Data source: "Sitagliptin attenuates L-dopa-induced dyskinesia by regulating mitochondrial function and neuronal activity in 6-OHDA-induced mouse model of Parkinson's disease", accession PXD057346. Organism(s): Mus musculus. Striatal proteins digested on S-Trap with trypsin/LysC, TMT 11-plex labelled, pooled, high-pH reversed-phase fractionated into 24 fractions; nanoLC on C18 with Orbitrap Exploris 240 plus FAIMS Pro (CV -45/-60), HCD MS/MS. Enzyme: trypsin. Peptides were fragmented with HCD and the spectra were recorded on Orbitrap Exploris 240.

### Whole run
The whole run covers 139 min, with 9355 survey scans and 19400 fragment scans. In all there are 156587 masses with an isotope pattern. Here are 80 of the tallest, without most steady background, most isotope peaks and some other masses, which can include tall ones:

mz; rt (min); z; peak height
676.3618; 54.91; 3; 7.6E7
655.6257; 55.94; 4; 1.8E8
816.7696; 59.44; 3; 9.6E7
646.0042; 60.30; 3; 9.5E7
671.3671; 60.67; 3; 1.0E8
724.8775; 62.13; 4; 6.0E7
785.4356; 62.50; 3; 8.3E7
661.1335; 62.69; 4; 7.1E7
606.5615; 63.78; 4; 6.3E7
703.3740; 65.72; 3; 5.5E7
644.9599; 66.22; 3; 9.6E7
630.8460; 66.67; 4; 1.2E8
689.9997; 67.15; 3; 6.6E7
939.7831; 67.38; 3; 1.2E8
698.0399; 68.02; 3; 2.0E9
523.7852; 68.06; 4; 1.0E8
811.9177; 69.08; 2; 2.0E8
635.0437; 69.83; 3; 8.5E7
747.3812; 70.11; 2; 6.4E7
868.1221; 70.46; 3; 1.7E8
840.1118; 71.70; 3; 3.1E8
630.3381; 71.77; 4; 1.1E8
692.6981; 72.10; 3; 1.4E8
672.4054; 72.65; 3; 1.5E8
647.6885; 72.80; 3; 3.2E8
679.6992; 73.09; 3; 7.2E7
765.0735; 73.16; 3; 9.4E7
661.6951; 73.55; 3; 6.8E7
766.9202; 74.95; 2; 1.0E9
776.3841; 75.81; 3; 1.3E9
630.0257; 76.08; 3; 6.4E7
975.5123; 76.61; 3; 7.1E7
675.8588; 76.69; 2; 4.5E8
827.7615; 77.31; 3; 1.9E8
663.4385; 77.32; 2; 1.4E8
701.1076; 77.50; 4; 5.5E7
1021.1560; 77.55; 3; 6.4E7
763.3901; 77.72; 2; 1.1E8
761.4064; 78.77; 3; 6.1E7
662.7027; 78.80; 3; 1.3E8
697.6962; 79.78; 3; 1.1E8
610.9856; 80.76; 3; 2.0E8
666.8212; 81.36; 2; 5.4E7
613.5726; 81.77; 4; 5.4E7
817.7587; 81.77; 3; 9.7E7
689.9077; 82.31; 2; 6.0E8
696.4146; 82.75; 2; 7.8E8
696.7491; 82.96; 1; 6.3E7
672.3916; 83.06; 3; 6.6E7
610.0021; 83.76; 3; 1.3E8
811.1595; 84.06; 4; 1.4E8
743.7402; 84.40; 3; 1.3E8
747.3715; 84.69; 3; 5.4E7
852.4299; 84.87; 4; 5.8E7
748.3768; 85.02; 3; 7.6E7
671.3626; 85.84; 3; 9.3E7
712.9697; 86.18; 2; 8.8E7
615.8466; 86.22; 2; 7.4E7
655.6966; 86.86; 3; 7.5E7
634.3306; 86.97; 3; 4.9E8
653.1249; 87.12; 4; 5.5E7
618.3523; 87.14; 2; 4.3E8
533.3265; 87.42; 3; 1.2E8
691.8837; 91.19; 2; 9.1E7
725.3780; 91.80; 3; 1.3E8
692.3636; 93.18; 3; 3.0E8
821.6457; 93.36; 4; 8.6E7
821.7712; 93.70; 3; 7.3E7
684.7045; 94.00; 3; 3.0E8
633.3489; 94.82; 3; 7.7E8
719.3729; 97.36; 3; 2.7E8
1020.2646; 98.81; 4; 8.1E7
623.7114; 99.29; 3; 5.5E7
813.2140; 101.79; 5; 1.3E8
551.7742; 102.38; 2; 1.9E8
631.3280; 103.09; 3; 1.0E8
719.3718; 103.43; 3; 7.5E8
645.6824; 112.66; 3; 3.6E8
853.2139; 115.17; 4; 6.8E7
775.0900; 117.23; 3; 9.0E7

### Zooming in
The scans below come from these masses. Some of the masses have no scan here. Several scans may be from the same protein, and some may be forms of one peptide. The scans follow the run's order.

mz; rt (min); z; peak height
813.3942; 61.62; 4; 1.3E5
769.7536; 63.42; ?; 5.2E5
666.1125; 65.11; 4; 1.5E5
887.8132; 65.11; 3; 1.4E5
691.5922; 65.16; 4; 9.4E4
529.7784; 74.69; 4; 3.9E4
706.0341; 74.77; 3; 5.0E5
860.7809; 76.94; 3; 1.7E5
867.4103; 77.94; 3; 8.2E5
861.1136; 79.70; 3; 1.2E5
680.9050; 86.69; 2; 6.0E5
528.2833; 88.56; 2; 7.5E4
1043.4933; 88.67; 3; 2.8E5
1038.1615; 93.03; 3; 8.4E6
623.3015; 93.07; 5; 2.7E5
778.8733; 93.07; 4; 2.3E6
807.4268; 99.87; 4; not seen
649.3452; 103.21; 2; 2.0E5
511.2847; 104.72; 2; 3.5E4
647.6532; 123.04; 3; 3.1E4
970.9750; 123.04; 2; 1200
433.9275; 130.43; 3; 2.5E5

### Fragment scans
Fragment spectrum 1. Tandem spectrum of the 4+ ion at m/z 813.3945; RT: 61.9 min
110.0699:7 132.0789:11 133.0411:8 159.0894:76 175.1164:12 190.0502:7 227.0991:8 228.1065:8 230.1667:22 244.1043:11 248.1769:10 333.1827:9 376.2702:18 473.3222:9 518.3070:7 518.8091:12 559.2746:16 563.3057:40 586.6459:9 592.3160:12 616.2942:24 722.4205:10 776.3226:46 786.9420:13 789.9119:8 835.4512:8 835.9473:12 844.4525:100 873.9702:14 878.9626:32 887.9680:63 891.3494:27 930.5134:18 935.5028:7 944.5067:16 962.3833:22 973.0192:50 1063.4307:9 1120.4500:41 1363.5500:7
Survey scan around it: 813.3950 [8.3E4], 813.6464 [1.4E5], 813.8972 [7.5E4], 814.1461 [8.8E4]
Plausible peptides:
- (tmt)-K(tmt)LERLESEEDSIGWGTADC(cam)GPEASR: 99%
Protein: Mitogen-activated protein kinase kinase kinase 4 (Map3k4, O08648)
Identified fragments:
133.04 imm(C(cam))
159.09 imm(W)
175.12 y1
227.10 int PE
230.17 cleaved tag
244.10 int GW
333.18 y3
559.27 y5
563.31 b10+++
592.32 b11+++
616.29 y6
722.42 b8++
776.32 y7
786.94 b9++
835.45 b10-H2O++
835.95 b10-NH3++
844.45 b10++
878.96 b11-H2O++
887.97 b11++
891.35 y8
935.50 b12-H2O++
944.51 b12++
962.38 y9
973.02 b13++
1063.43 y10
1120.45 y11
1363.55 y13

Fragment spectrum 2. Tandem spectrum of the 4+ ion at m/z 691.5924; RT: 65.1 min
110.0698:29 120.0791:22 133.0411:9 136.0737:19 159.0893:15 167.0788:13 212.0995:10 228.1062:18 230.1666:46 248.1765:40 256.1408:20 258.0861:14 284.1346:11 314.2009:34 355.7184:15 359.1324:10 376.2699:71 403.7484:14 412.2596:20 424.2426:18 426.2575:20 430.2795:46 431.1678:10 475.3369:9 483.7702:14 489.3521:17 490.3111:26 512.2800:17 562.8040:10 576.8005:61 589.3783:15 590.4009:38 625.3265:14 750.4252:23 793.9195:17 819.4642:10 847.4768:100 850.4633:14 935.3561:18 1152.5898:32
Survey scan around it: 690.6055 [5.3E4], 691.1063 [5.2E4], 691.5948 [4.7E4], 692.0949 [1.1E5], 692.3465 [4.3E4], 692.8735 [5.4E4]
Plausible peptides:
- (tmt)-C(cam)SGN(deam)GGGDVHQGFQSLLTEVNK(tmt): 50%
Protein: Serpin B6 (Serpinb6, Q60854), if the peptide is right
Identified fragments:
110.07 imm(H)
120.08 imm(F)
133.04 imm(C(cam))
230.17 cleaved tag
314.20 int SLL
376.27 y1
490.31 y2
589.38 y3
819.46 y5
935.36 b8

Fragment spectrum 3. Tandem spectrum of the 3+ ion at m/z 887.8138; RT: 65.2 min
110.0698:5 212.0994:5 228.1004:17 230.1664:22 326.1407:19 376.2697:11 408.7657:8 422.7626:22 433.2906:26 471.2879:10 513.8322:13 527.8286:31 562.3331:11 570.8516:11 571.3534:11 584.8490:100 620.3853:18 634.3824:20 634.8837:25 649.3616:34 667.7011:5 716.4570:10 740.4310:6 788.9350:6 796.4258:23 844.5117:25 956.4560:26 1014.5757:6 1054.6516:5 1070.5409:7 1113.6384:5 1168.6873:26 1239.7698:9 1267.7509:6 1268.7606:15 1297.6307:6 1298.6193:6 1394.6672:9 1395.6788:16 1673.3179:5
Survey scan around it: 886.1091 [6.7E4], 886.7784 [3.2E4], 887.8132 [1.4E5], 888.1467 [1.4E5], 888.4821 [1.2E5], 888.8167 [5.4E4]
Plausible peptides:
- (tmt)-EK(tmt)QPLNVPNNLC(cam)FSEGK(tmt): 99%
Protein: Ubiquitin carboxyl-terminal hydrolase 45 (Usp45, Q8K387)
Identified fragments:
212.10 int PN
230.17 cleaved tag
326.14 int PNN
376.27 y1
422.76 b3++
433.29 y2
471.29 b4++
527.83 b5++
562.33 y3
584.85 b6++
634.38 b7++
634.88 b7++ isotope
649.36 y4
716.46 b2
796.43 y5
844.51 b3
956.46 y6
1054.65 b5
1168.69 b6
1239.77 a7
1267.75 b7
1297.63 y9
1394.67 y10

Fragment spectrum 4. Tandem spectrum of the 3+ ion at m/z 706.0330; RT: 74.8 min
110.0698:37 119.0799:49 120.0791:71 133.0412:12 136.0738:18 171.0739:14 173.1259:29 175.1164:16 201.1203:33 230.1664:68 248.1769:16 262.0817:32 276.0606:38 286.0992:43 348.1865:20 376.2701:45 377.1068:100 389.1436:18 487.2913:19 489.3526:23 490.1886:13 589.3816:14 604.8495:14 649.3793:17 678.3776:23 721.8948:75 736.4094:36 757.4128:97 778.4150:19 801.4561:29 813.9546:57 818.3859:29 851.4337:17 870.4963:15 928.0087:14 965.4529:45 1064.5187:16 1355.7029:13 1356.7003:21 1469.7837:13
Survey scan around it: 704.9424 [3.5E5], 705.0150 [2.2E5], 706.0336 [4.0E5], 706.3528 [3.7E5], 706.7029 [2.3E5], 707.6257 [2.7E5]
Plausible peptides:
- TC(cam)DLLASFK(tmt)DSC(cam)LK(tmt): 99%
Protein: Serpin B6 (Serpinb6, Q60854)
Identified fragments:
120.08 imm(F)
133.04 imm(C(cam))
230.17 cleaved tag
262.08 b2
276.06 int C(cam)D
376.27 y1
377.11 b3
389.14 int C(cam)DL
489.35 y2
490.19 b4
604.85 y6++
649.38 y3
678.38 y7++
721.89 y8++
736.41 y4
757.41 y9++
813.95 y10++
851.43 y5
870.50 y11++
928.01 y12++

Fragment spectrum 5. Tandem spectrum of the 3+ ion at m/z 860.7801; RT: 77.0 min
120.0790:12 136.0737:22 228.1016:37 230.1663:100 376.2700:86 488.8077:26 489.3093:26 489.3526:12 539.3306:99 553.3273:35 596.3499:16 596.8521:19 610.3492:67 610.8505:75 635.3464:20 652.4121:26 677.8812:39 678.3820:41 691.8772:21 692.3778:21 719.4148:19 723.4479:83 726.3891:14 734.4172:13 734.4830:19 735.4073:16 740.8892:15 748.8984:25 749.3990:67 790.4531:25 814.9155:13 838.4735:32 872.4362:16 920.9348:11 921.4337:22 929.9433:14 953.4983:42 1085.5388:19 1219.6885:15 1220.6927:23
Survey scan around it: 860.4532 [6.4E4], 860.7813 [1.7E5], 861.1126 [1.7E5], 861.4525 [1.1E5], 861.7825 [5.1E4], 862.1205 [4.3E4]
Plausible peptides:
- (tmt)-FK(tmt)LEENYNMN(deam)DALYK(tmt): 95%
Protein: Serpin B6 (Serpinb6, Q60854)
Identified fragments:
120.08 imm(F)
136.07 imm(Y)
230.17 cleaved tag
376.27 y1
488.81 b4++
489.31 b4++ isotope
539.33 y2
553.33 b5++
610.35 b6++
610.85 b6++ isotope
652.41 y3
691.88 b7++
692.38 b7++ isotope
723.45 y4
734.48 b2
748.90 b8++
838.47 y5
920.93 b11-NH3++
921.43 b11-NH3++ isotope
953.50 y6
1219.69 b6

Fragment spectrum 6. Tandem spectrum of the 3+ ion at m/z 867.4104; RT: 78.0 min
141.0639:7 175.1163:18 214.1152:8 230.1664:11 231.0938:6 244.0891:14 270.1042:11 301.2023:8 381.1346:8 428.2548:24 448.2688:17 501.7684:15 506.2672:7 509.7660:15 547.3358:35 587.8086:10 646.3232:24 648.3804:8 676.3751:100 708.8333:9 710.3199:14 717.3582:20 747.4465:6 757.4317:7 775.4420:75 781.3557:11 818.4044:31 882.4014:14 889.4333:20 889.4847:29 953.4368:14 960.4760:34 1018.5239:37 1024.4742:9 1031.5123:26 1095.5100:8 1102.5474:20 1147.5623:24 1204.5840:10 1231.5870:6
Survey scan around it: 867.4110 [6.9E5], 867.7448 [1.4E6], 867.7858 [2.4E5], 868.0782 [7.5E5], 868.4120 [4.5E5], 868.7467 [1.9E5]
Plausible peptides:
- (tmt)-AFVEVNEEGTEAAAATAGM(ox)MTVR: 90%
- (tmt)-AFVEVNEEGTEAAAATAGMM(ox)TVR: 10%
Localization is not certain.
Protein: Serpin B6 (Serpinb6, Q60854)
Identified fragments (top candidate):
175.12 y1
214.12 int VN
230.17 cleaved tag
231.09 int TE
244.09 int NE
301.20 b1
448.27 b2
506.27 y4
547.34 b3
646.32 y6-CH4SO
648.38 a4
676.38 b4
710.32 y6
717.36 y7-CH4SO
747.45 a5
757.43 b5-H2O
775.44 b5
781.36 y7
818.40 y8-CH4SO
882.40 y8
889.48 b6
953.44 y9
960.48 y10-CH4SO
1018.52 b7
1024.47 y10
1031.51 y11-CH4SO
1095.51 y11
1102.55 y12-CH4SO
1147.56 b8
1204.58 b9
1231.59 y13-CH4SO

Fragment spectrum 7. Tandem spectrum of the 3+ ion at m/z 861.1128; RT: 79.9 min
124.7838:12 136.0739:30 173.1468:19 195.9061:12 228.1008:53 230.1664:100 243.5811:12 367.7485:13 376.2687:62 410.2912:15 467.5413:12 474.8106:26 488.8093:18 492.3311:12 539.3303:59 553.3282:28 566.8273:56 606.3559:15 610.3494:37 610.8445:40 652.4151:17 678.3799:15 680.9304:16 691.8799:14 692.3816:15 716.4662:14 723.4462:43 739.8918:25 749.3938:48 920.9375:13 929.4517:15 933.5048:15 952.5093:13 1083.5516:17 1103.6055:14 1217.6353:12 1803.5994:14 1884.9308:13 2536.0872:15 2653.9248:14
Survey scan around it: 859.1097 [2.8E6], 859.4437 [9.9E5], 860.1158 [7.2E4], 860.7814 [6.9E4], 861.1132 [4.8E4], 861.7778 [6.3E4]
Plausible peptides:
- (tmt)-FK(tmt)LEEN(deam)YNMNDALYK(tmt) as its M+1 isotope: 90%
Protein: Serpin B6 (Serpinb6, Q60854)
Identified fragments:
136.07 imm(Y)
230.17 cleaved tag
367.75 b2++
376.27 y1
488.81 b4++
539.33 y2
553.33 b5++
610.84 b6++
652.42 y3
692.38 b7++
716.47 b2-H2O
723.45 y4
749.39 b8++
920.94 b11-NH3++
929.45 b11++
952.51 y6
1083.55 y7

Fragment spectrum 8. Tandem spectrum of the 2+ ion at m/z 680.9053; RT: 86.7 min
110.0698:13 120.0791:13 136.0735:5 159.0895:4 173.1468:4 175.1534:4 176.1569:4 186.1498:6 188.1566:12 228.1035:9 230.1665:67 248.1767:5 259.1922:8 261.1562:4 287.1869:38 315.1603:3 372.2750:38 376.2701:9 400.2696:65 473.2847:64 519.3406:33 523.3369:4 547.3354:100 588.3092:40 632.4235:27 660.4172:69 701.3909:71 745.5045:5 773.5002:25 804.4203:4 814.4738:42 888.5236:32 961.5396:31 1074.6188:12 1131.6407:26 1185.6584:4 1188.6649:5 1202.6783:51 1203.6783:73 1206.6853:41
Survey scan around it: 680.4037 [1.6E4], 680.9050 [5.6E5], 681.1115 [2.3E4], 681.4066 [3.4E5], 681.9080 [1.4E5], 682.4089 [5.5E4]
Plausible peptides:
- (tmt)-GLFIIDD(-h2o)K(tmt): 90%
Protein: Peroxiredoxin-1 (Prdx1, P35700) (or a close relative)
Identified fragments:
120.08 imm(F)
230.17 cleaved tag
259.19 a1
261.16 int LF
287.19 b1
372.28 a2
376.27 y1
400.27 b2
473.28 y2
519.34 a3
547.34 b3
588.31 y3
632.42 a4
660.42 b4
701.39 y4
745.50 a5
773.50 b5
814.47 y5
888.52 b6
961.54 y6
1074.62 y7

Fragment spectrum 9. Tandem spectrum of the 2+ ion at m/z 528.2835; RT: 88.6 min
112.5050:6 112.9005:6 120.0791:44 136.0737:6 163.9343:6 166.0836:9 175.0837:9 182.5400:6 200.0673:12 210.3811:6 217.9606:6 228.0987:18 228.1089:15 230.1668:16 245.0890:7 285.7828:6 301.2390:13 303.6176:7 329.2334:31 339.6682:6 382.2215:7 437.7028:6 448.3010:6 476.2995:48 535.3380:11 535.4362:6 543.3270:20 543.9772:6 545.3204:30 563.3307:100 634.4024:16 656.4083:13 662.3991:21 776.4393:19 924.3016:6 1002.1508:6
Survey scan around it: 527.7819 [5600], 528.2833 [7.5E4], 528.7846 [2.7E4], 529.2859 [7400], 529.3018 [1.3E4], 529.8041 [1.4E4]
Plausible peptides:
- (tmt)-VFSVNNF: 99%
Protein: Metabotropic glycine receptor (Gpr158, Q8C419)
Identified fragments:
120.08 imm(F)
166.08 y1
230.17 cleaved tag
301.24 a1
329.23 b1
448.30 a2
476.30 b2
535.34 a3
545.32 b3-H2O
563.33 b3
634.40 a4
662.40 b4
776.44 b5

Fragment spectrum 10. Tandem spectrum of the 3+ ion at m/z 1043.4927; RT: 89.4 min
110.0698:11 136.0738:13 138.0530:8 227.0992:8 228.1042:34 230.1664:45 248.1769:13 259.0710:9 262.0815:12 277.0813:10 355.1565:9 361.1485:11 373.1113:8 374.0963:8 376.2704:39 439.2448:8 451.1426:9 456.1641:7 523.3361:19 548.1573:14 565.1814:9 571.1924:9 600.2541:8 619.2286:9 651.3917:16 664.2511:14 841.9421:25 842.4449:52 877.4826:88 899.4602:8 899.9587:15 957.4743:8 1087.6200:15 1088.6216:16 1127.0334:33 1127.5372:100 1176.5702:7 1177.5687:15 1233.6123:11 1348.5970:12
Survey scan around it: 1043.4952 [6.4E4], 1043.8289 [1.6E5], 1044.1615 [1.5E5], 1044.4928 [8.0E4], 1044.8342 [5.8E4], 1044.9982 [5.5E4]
Plausible peptides:
- SSEM(ox)NVLVPQDDDYREFPIPEQFK(tmt): 99%
Protein: Adenylyl cyclase-associated protein 2 (Cap2, Q9CYT6)
Identified fragments:
136.07 imm(Y)
227.10 int PE
230.17 cleaved tag
259.07 int EM(ox)-H2O
262.08 int M(ox)N
277.08 int EM(ox)
355.16 int PEQ
361.15 int M(ox)NV
376.27 y1
439.24 y5++
451.14 b4
456.16 int PQDD
523.34 y2
548.16 b5-NH3
565.18 b5
571.19 int PQDDD
600.25 b6-CH4SO
651.39 y3
664.25 b6
841.94 y11++
877.48 y5
899.46 y12++
899.96 y12++ isotope
1087.62 y7
1088.62 y7 isotope
1127.03 y16++
1176.57 y17++

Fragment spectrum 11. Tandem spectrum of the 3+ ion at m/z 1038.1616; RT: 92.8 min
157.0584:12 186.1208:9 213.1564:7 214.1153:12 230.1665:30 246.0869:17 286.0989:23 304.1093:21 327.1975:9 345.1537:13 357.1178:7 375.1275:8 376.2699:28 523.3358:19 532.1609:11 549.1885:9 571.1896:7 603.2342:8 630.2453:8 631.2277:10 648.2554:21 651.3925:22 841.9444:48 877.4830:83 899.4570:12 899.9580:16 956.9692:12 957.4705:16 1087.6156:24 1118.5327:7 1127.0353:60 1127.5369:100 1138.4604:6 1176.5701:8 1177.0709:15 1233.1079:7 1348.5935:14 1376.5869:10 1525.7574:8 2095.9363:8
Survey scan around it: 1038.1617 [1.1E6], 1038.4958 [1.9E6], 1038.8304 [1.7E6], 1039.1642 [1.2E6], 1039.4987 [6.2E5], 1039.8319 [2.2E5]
Relative to scan 10, the neutral mass is about 15.99 Da lighter. Recurring here: that scan's y2, y3, y5, y7, y11++, y12++, y16++ and y17++. Moved by the same mass: scan 10's b5 to 549.19, b6 to 648.26.
Plausible peptides:
- SSEMNVLVPQDDDYREFPIPEQFK(tmt): 99%
Protein: Adenylyl cyclase-associated protein 2 (Cap2, Q9CYT6)
Identified fragments:
157.06 b2-H2O
186.12 int NV-CO
213.16 int VL
214.12 int NV
230.17 cleaved tag
246.09 int MN
286.10 b3-H2O
304.11 b3
327.20 int NVL
345.15 int MNV
357.12 int EMN-H2O
375.13 int EMN
376.27 y1
523.34 y2
532.16 b5-NH3
549.19 b5
571.19 int PQDDD
630.25 b6-H2O
631.23 b6-NH3
648.26 b6
651.39 y3
841.94 y11++
877.48 y5
899.46 y12++
899.96 y12++ isotope
956.97 y13++
957.47 y13++ isotope
1087.62 y7
1118.53 y16-NH3++
1127.04 y16++
1127.54 y16++ isotope
1176.57 y17++
1177.07 y17++ isotope
1233.11 y18++

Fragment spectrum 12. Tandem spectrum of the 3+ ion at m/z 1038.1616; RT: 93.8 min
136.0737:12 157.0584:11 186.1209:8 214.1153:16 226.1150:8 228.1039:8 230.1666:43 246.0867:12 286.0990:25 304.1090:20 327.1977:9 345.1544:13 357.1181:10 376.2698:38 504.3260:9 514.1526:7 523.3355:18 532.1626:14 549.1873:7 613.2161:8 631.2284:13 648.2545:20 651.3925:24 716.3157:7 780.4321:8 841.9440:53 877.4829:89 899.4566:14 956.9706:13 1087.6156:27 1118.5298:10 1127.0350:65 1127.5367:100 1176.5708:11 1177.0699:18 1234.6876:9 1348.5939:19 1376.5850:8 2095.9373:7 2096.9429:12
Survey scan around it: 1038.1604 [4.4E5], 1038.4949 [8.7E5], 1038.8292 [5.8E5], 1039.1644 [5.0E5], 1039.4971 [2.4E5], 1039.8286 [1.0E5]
The same precursor as scan 11. Shared peaks include that scan's y3, y5, y7, y11++, y12++, y13++, y16++ and y17++.
Plausible peptides:
- SSEMNVLVPQDDDYREFPIPEQFK(tmt): 99%
Protein: Adenylyl cyclase-associated protein 2 (Cap2, Q9CYT6)
Identified fragments:
136.07 imm(Y)
157.06 b2-H2O
186.12 int NV-CO
214.12 int NV
226.12 int PQ
230.17 cleaved tag
246.09 int MN
286.10 b3-H2O
304.11 b3
327.20 int NVL
345.15 int MNV
376.27 y1
523.34 y2
532.16 b5-NH3
549.19 b5
631.23 b6-NH3
648.25 b6
651.39 y3
780.43 y4
841.94 y11++
877.48 y5
899.46 y12++
956.97 y13++
1087.62 y7
1118.53 y16-NH3++
1127.04 y16++
1127.54 y16++ isotope
1176.57 y17++
1177.07 y17++ isotope
1234.69 y8

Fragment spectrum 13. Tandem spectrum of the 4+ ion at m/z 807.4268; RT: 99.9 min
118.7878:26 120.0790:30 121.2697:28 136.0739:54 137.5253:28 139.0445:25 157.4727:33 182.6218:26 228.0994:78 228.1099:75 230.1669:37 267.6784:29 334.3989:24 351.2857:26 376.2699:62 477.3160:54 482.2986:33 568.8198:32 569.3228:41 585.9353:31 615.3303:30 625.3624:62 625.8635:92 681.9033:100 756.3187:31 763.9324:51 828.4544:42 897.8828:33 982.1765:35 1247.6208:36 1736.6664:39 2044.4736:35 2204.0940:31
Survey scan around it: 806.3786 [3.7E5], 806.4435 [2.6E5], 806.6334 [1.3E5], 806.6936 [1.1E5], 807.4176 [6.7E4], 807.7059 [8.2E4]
Plausible peptides: unidentified

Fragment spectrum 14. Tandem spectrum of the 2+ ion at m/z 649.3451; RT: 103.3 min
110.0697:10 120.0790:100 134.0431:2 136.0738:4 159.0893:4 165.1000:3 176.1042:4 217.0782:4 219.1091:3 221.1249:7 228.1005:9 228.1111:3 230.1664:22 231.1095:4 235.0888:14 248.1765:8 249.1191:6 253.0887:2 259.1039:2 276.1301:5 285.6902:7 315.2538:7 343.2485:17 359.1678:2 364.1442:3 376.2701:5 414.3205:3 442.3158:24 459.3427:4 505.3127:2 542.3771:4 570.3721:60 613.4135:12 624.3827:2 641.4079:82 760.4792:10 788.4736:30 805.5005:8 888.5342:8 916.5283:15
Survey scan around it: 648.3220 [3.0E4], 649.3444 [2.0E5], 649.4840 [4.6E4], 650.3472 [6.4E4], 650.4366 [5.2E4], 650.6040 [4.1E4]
Plausible peptides:
- (tmt)-LVQAFQFTD: 99%
Protein: Peroxiredoxin-1 (Prdx1, P35700)
Identified fragments:
120.08 imm(F)
134.04 y1
217.08 y2-H2O
219.11 int AF
221.12 int FT-CO
230.17 cleaved tag
231.11 int FT-H2O
235.09 y2
249.12 int FT
276.13 int FQ
315.25 a1
343.25 b1
364.14 y3-H2O
414.32 a2
442.32 b2
542.38 a3
570.37 b3
613.41 a4
624.38 b4-NH3
641.41 b4
760.48 a5
788.47 b5
888.53 a6
916.53 b6

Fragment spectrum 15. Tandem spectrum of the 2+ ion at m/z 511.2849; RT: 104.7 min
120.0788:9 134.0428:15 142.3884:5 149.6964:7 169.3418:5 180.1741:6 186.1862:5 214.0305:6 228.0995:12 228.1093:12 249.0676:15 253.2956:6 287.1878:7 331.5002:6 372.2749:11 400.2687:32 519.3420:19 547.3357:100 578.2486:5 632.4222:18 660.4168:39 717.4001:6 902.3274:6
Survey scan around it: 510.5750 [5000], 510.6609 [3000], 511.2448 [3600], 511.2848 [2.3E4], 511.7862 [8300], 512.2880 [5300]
Relative to scan 8, this peptide measures about 339.24 Da lighter. The peaks in common include that scan's b1, b2, b3 and b4. Moved by the same mass: scan 8's y2 to 134.04 (y1 here), y3 to 249.07 (y2 here).
Plausible peptides:
- (tmt)-GLFIIDD: 99%
Protein: Peroxiredoxin-1 (Prdx1, P35700) (or a close relative)
Identified fragments:
120.08 imm(F)
134.04 y1
249.07 y2
287.19 b1
372.27 a2
400.27 b2
519.34 a3
547.34 b3
632.42 a4
660.42 b4

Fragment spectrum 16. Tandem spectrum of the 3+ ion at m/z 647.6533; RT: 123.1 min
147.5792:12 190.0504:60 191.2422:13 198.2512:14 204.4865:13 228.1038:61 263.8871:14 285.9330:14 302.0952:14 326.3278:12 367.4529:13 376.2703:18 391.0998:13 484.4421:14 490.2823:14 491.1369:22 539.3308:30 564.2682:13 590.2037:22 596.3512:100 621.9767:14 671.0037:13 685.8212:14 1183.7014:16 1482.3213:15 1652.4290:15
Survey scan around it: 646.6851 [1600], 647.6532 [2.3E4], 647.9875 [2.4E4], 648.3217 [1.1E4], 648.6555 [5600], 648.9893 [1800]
Plausible peptides:
- (ac)-M(ox)EGDVLDTLEALGYK(tmt): 90%
Protein: Protein FAM98B (Fam98b, Q80VD1)
Identified fragments:
190.05 b1
302.10 int EGD
376.27 y1
491.14 b4
539.33 y2
590.20 b5
596.35 y3

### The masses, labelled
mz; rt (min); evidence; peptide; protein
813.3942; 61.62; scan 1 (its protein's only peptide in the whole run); (tmt)-K(tmt)LERLESEEDSIGWGTADC(cam)GPEASR; Map3k4 (rests on one peptide)
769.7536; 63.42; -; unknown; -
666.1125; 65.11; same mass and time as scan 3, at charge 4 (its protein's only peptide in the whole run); (tmt)-EK(tmt)QPLNVPNNLC(cam)FSEGK(tmt); Usp45 (rests on one peptide)
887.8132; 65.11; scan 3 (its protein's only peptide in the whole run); (tmt)-EK(tmt)QPLNVPNNLC(cam)FSEGK(tmt); Usp45 (rests on one peptide)
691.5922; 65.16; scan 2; (tmt)-C(cam)SGN(deam)GGGDVHQGFQSLLTEVNK(tmt) (uncertain); Serpinb6, if the peptide is right
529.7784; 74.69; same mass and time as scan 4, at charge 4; TC(cam)DLLASFK(tmt)DSC(cam)LK(tmt); Serpinb6
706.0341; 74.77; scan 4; TC(cam)DLLASFK(tmt)DSC(cam)LK(tmt); Serpinb6
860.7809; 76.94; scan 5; (tmt)-FK(tmt)LEENYNMN(deam)DALYK(tmt); Serpinb6
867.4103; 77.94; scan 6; (tmt)-AFVEVNEEGTEAAAATAGM(ox)MTVR (site uncertain); Serpinb6
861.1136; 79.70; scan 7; (tmt)-FK(tmt)LEEN(deam)YNMNDALYK(tmt) as its M+1 isotope; Serpinb6
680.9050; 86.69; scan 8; (tmt)-GLFIIDD(-h2o)K(tmt); Prdx1 (or a close relative)
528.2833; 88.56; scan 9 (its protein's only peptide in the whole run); (tmt)-VFSVNNF; Gpr158 (rests on one peptide)
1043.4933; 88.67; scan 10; SSEM(ox)NVLVPQDDDYREFPIPEQFK(tmt); Cap2
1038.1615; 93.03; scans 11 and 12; SSEMNVLVPQDDDYREFPIPEQFK(tmt); Cap2
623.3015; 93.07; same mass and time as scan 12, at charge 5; SSEMNVLVPQDDDYREFPIPEQFK(tmt); Cap2
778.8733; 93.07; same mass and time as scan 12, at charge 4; SSEMNVLVPQDDDYREFPIPEQFK(tmt); Cap2
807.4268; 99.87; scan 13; unknown; -
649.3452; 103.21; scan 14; (tmt)-LVQAFQFTD; Prdx1
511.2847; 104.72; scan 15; (tmt)-GLFIIDD; Prdx1 (or a close relative)
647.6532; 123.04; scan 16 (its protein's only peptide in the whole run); (ac)-M(ox)EGDVLDTLEALGYK(tmt); Fam98b (rests on one peptide)
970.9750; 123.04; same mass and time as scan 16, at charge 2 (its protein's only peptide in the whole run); (ac)-M(ox)EGDVLDTLEALGYK(tmt); Fam98b (rests on one peptide)
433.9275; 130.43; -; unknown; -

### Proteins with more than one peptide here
- Scans 4, 5, 6 and 7: 3 peptides of Serpin B6 (Serpinb6, Q60854). These scans cover residues 101-114, 276-290 and 321-343 of its 378 residues. Scan 2 may belong here too.
- Scans 8, 14 and 15: 3 peptides of Peroxiredoxin-1 (Prdx1, P35700). These scans cover residues 129-136 and 159-167 of its 199 residues. 2 of the peptides could also come from a close relative.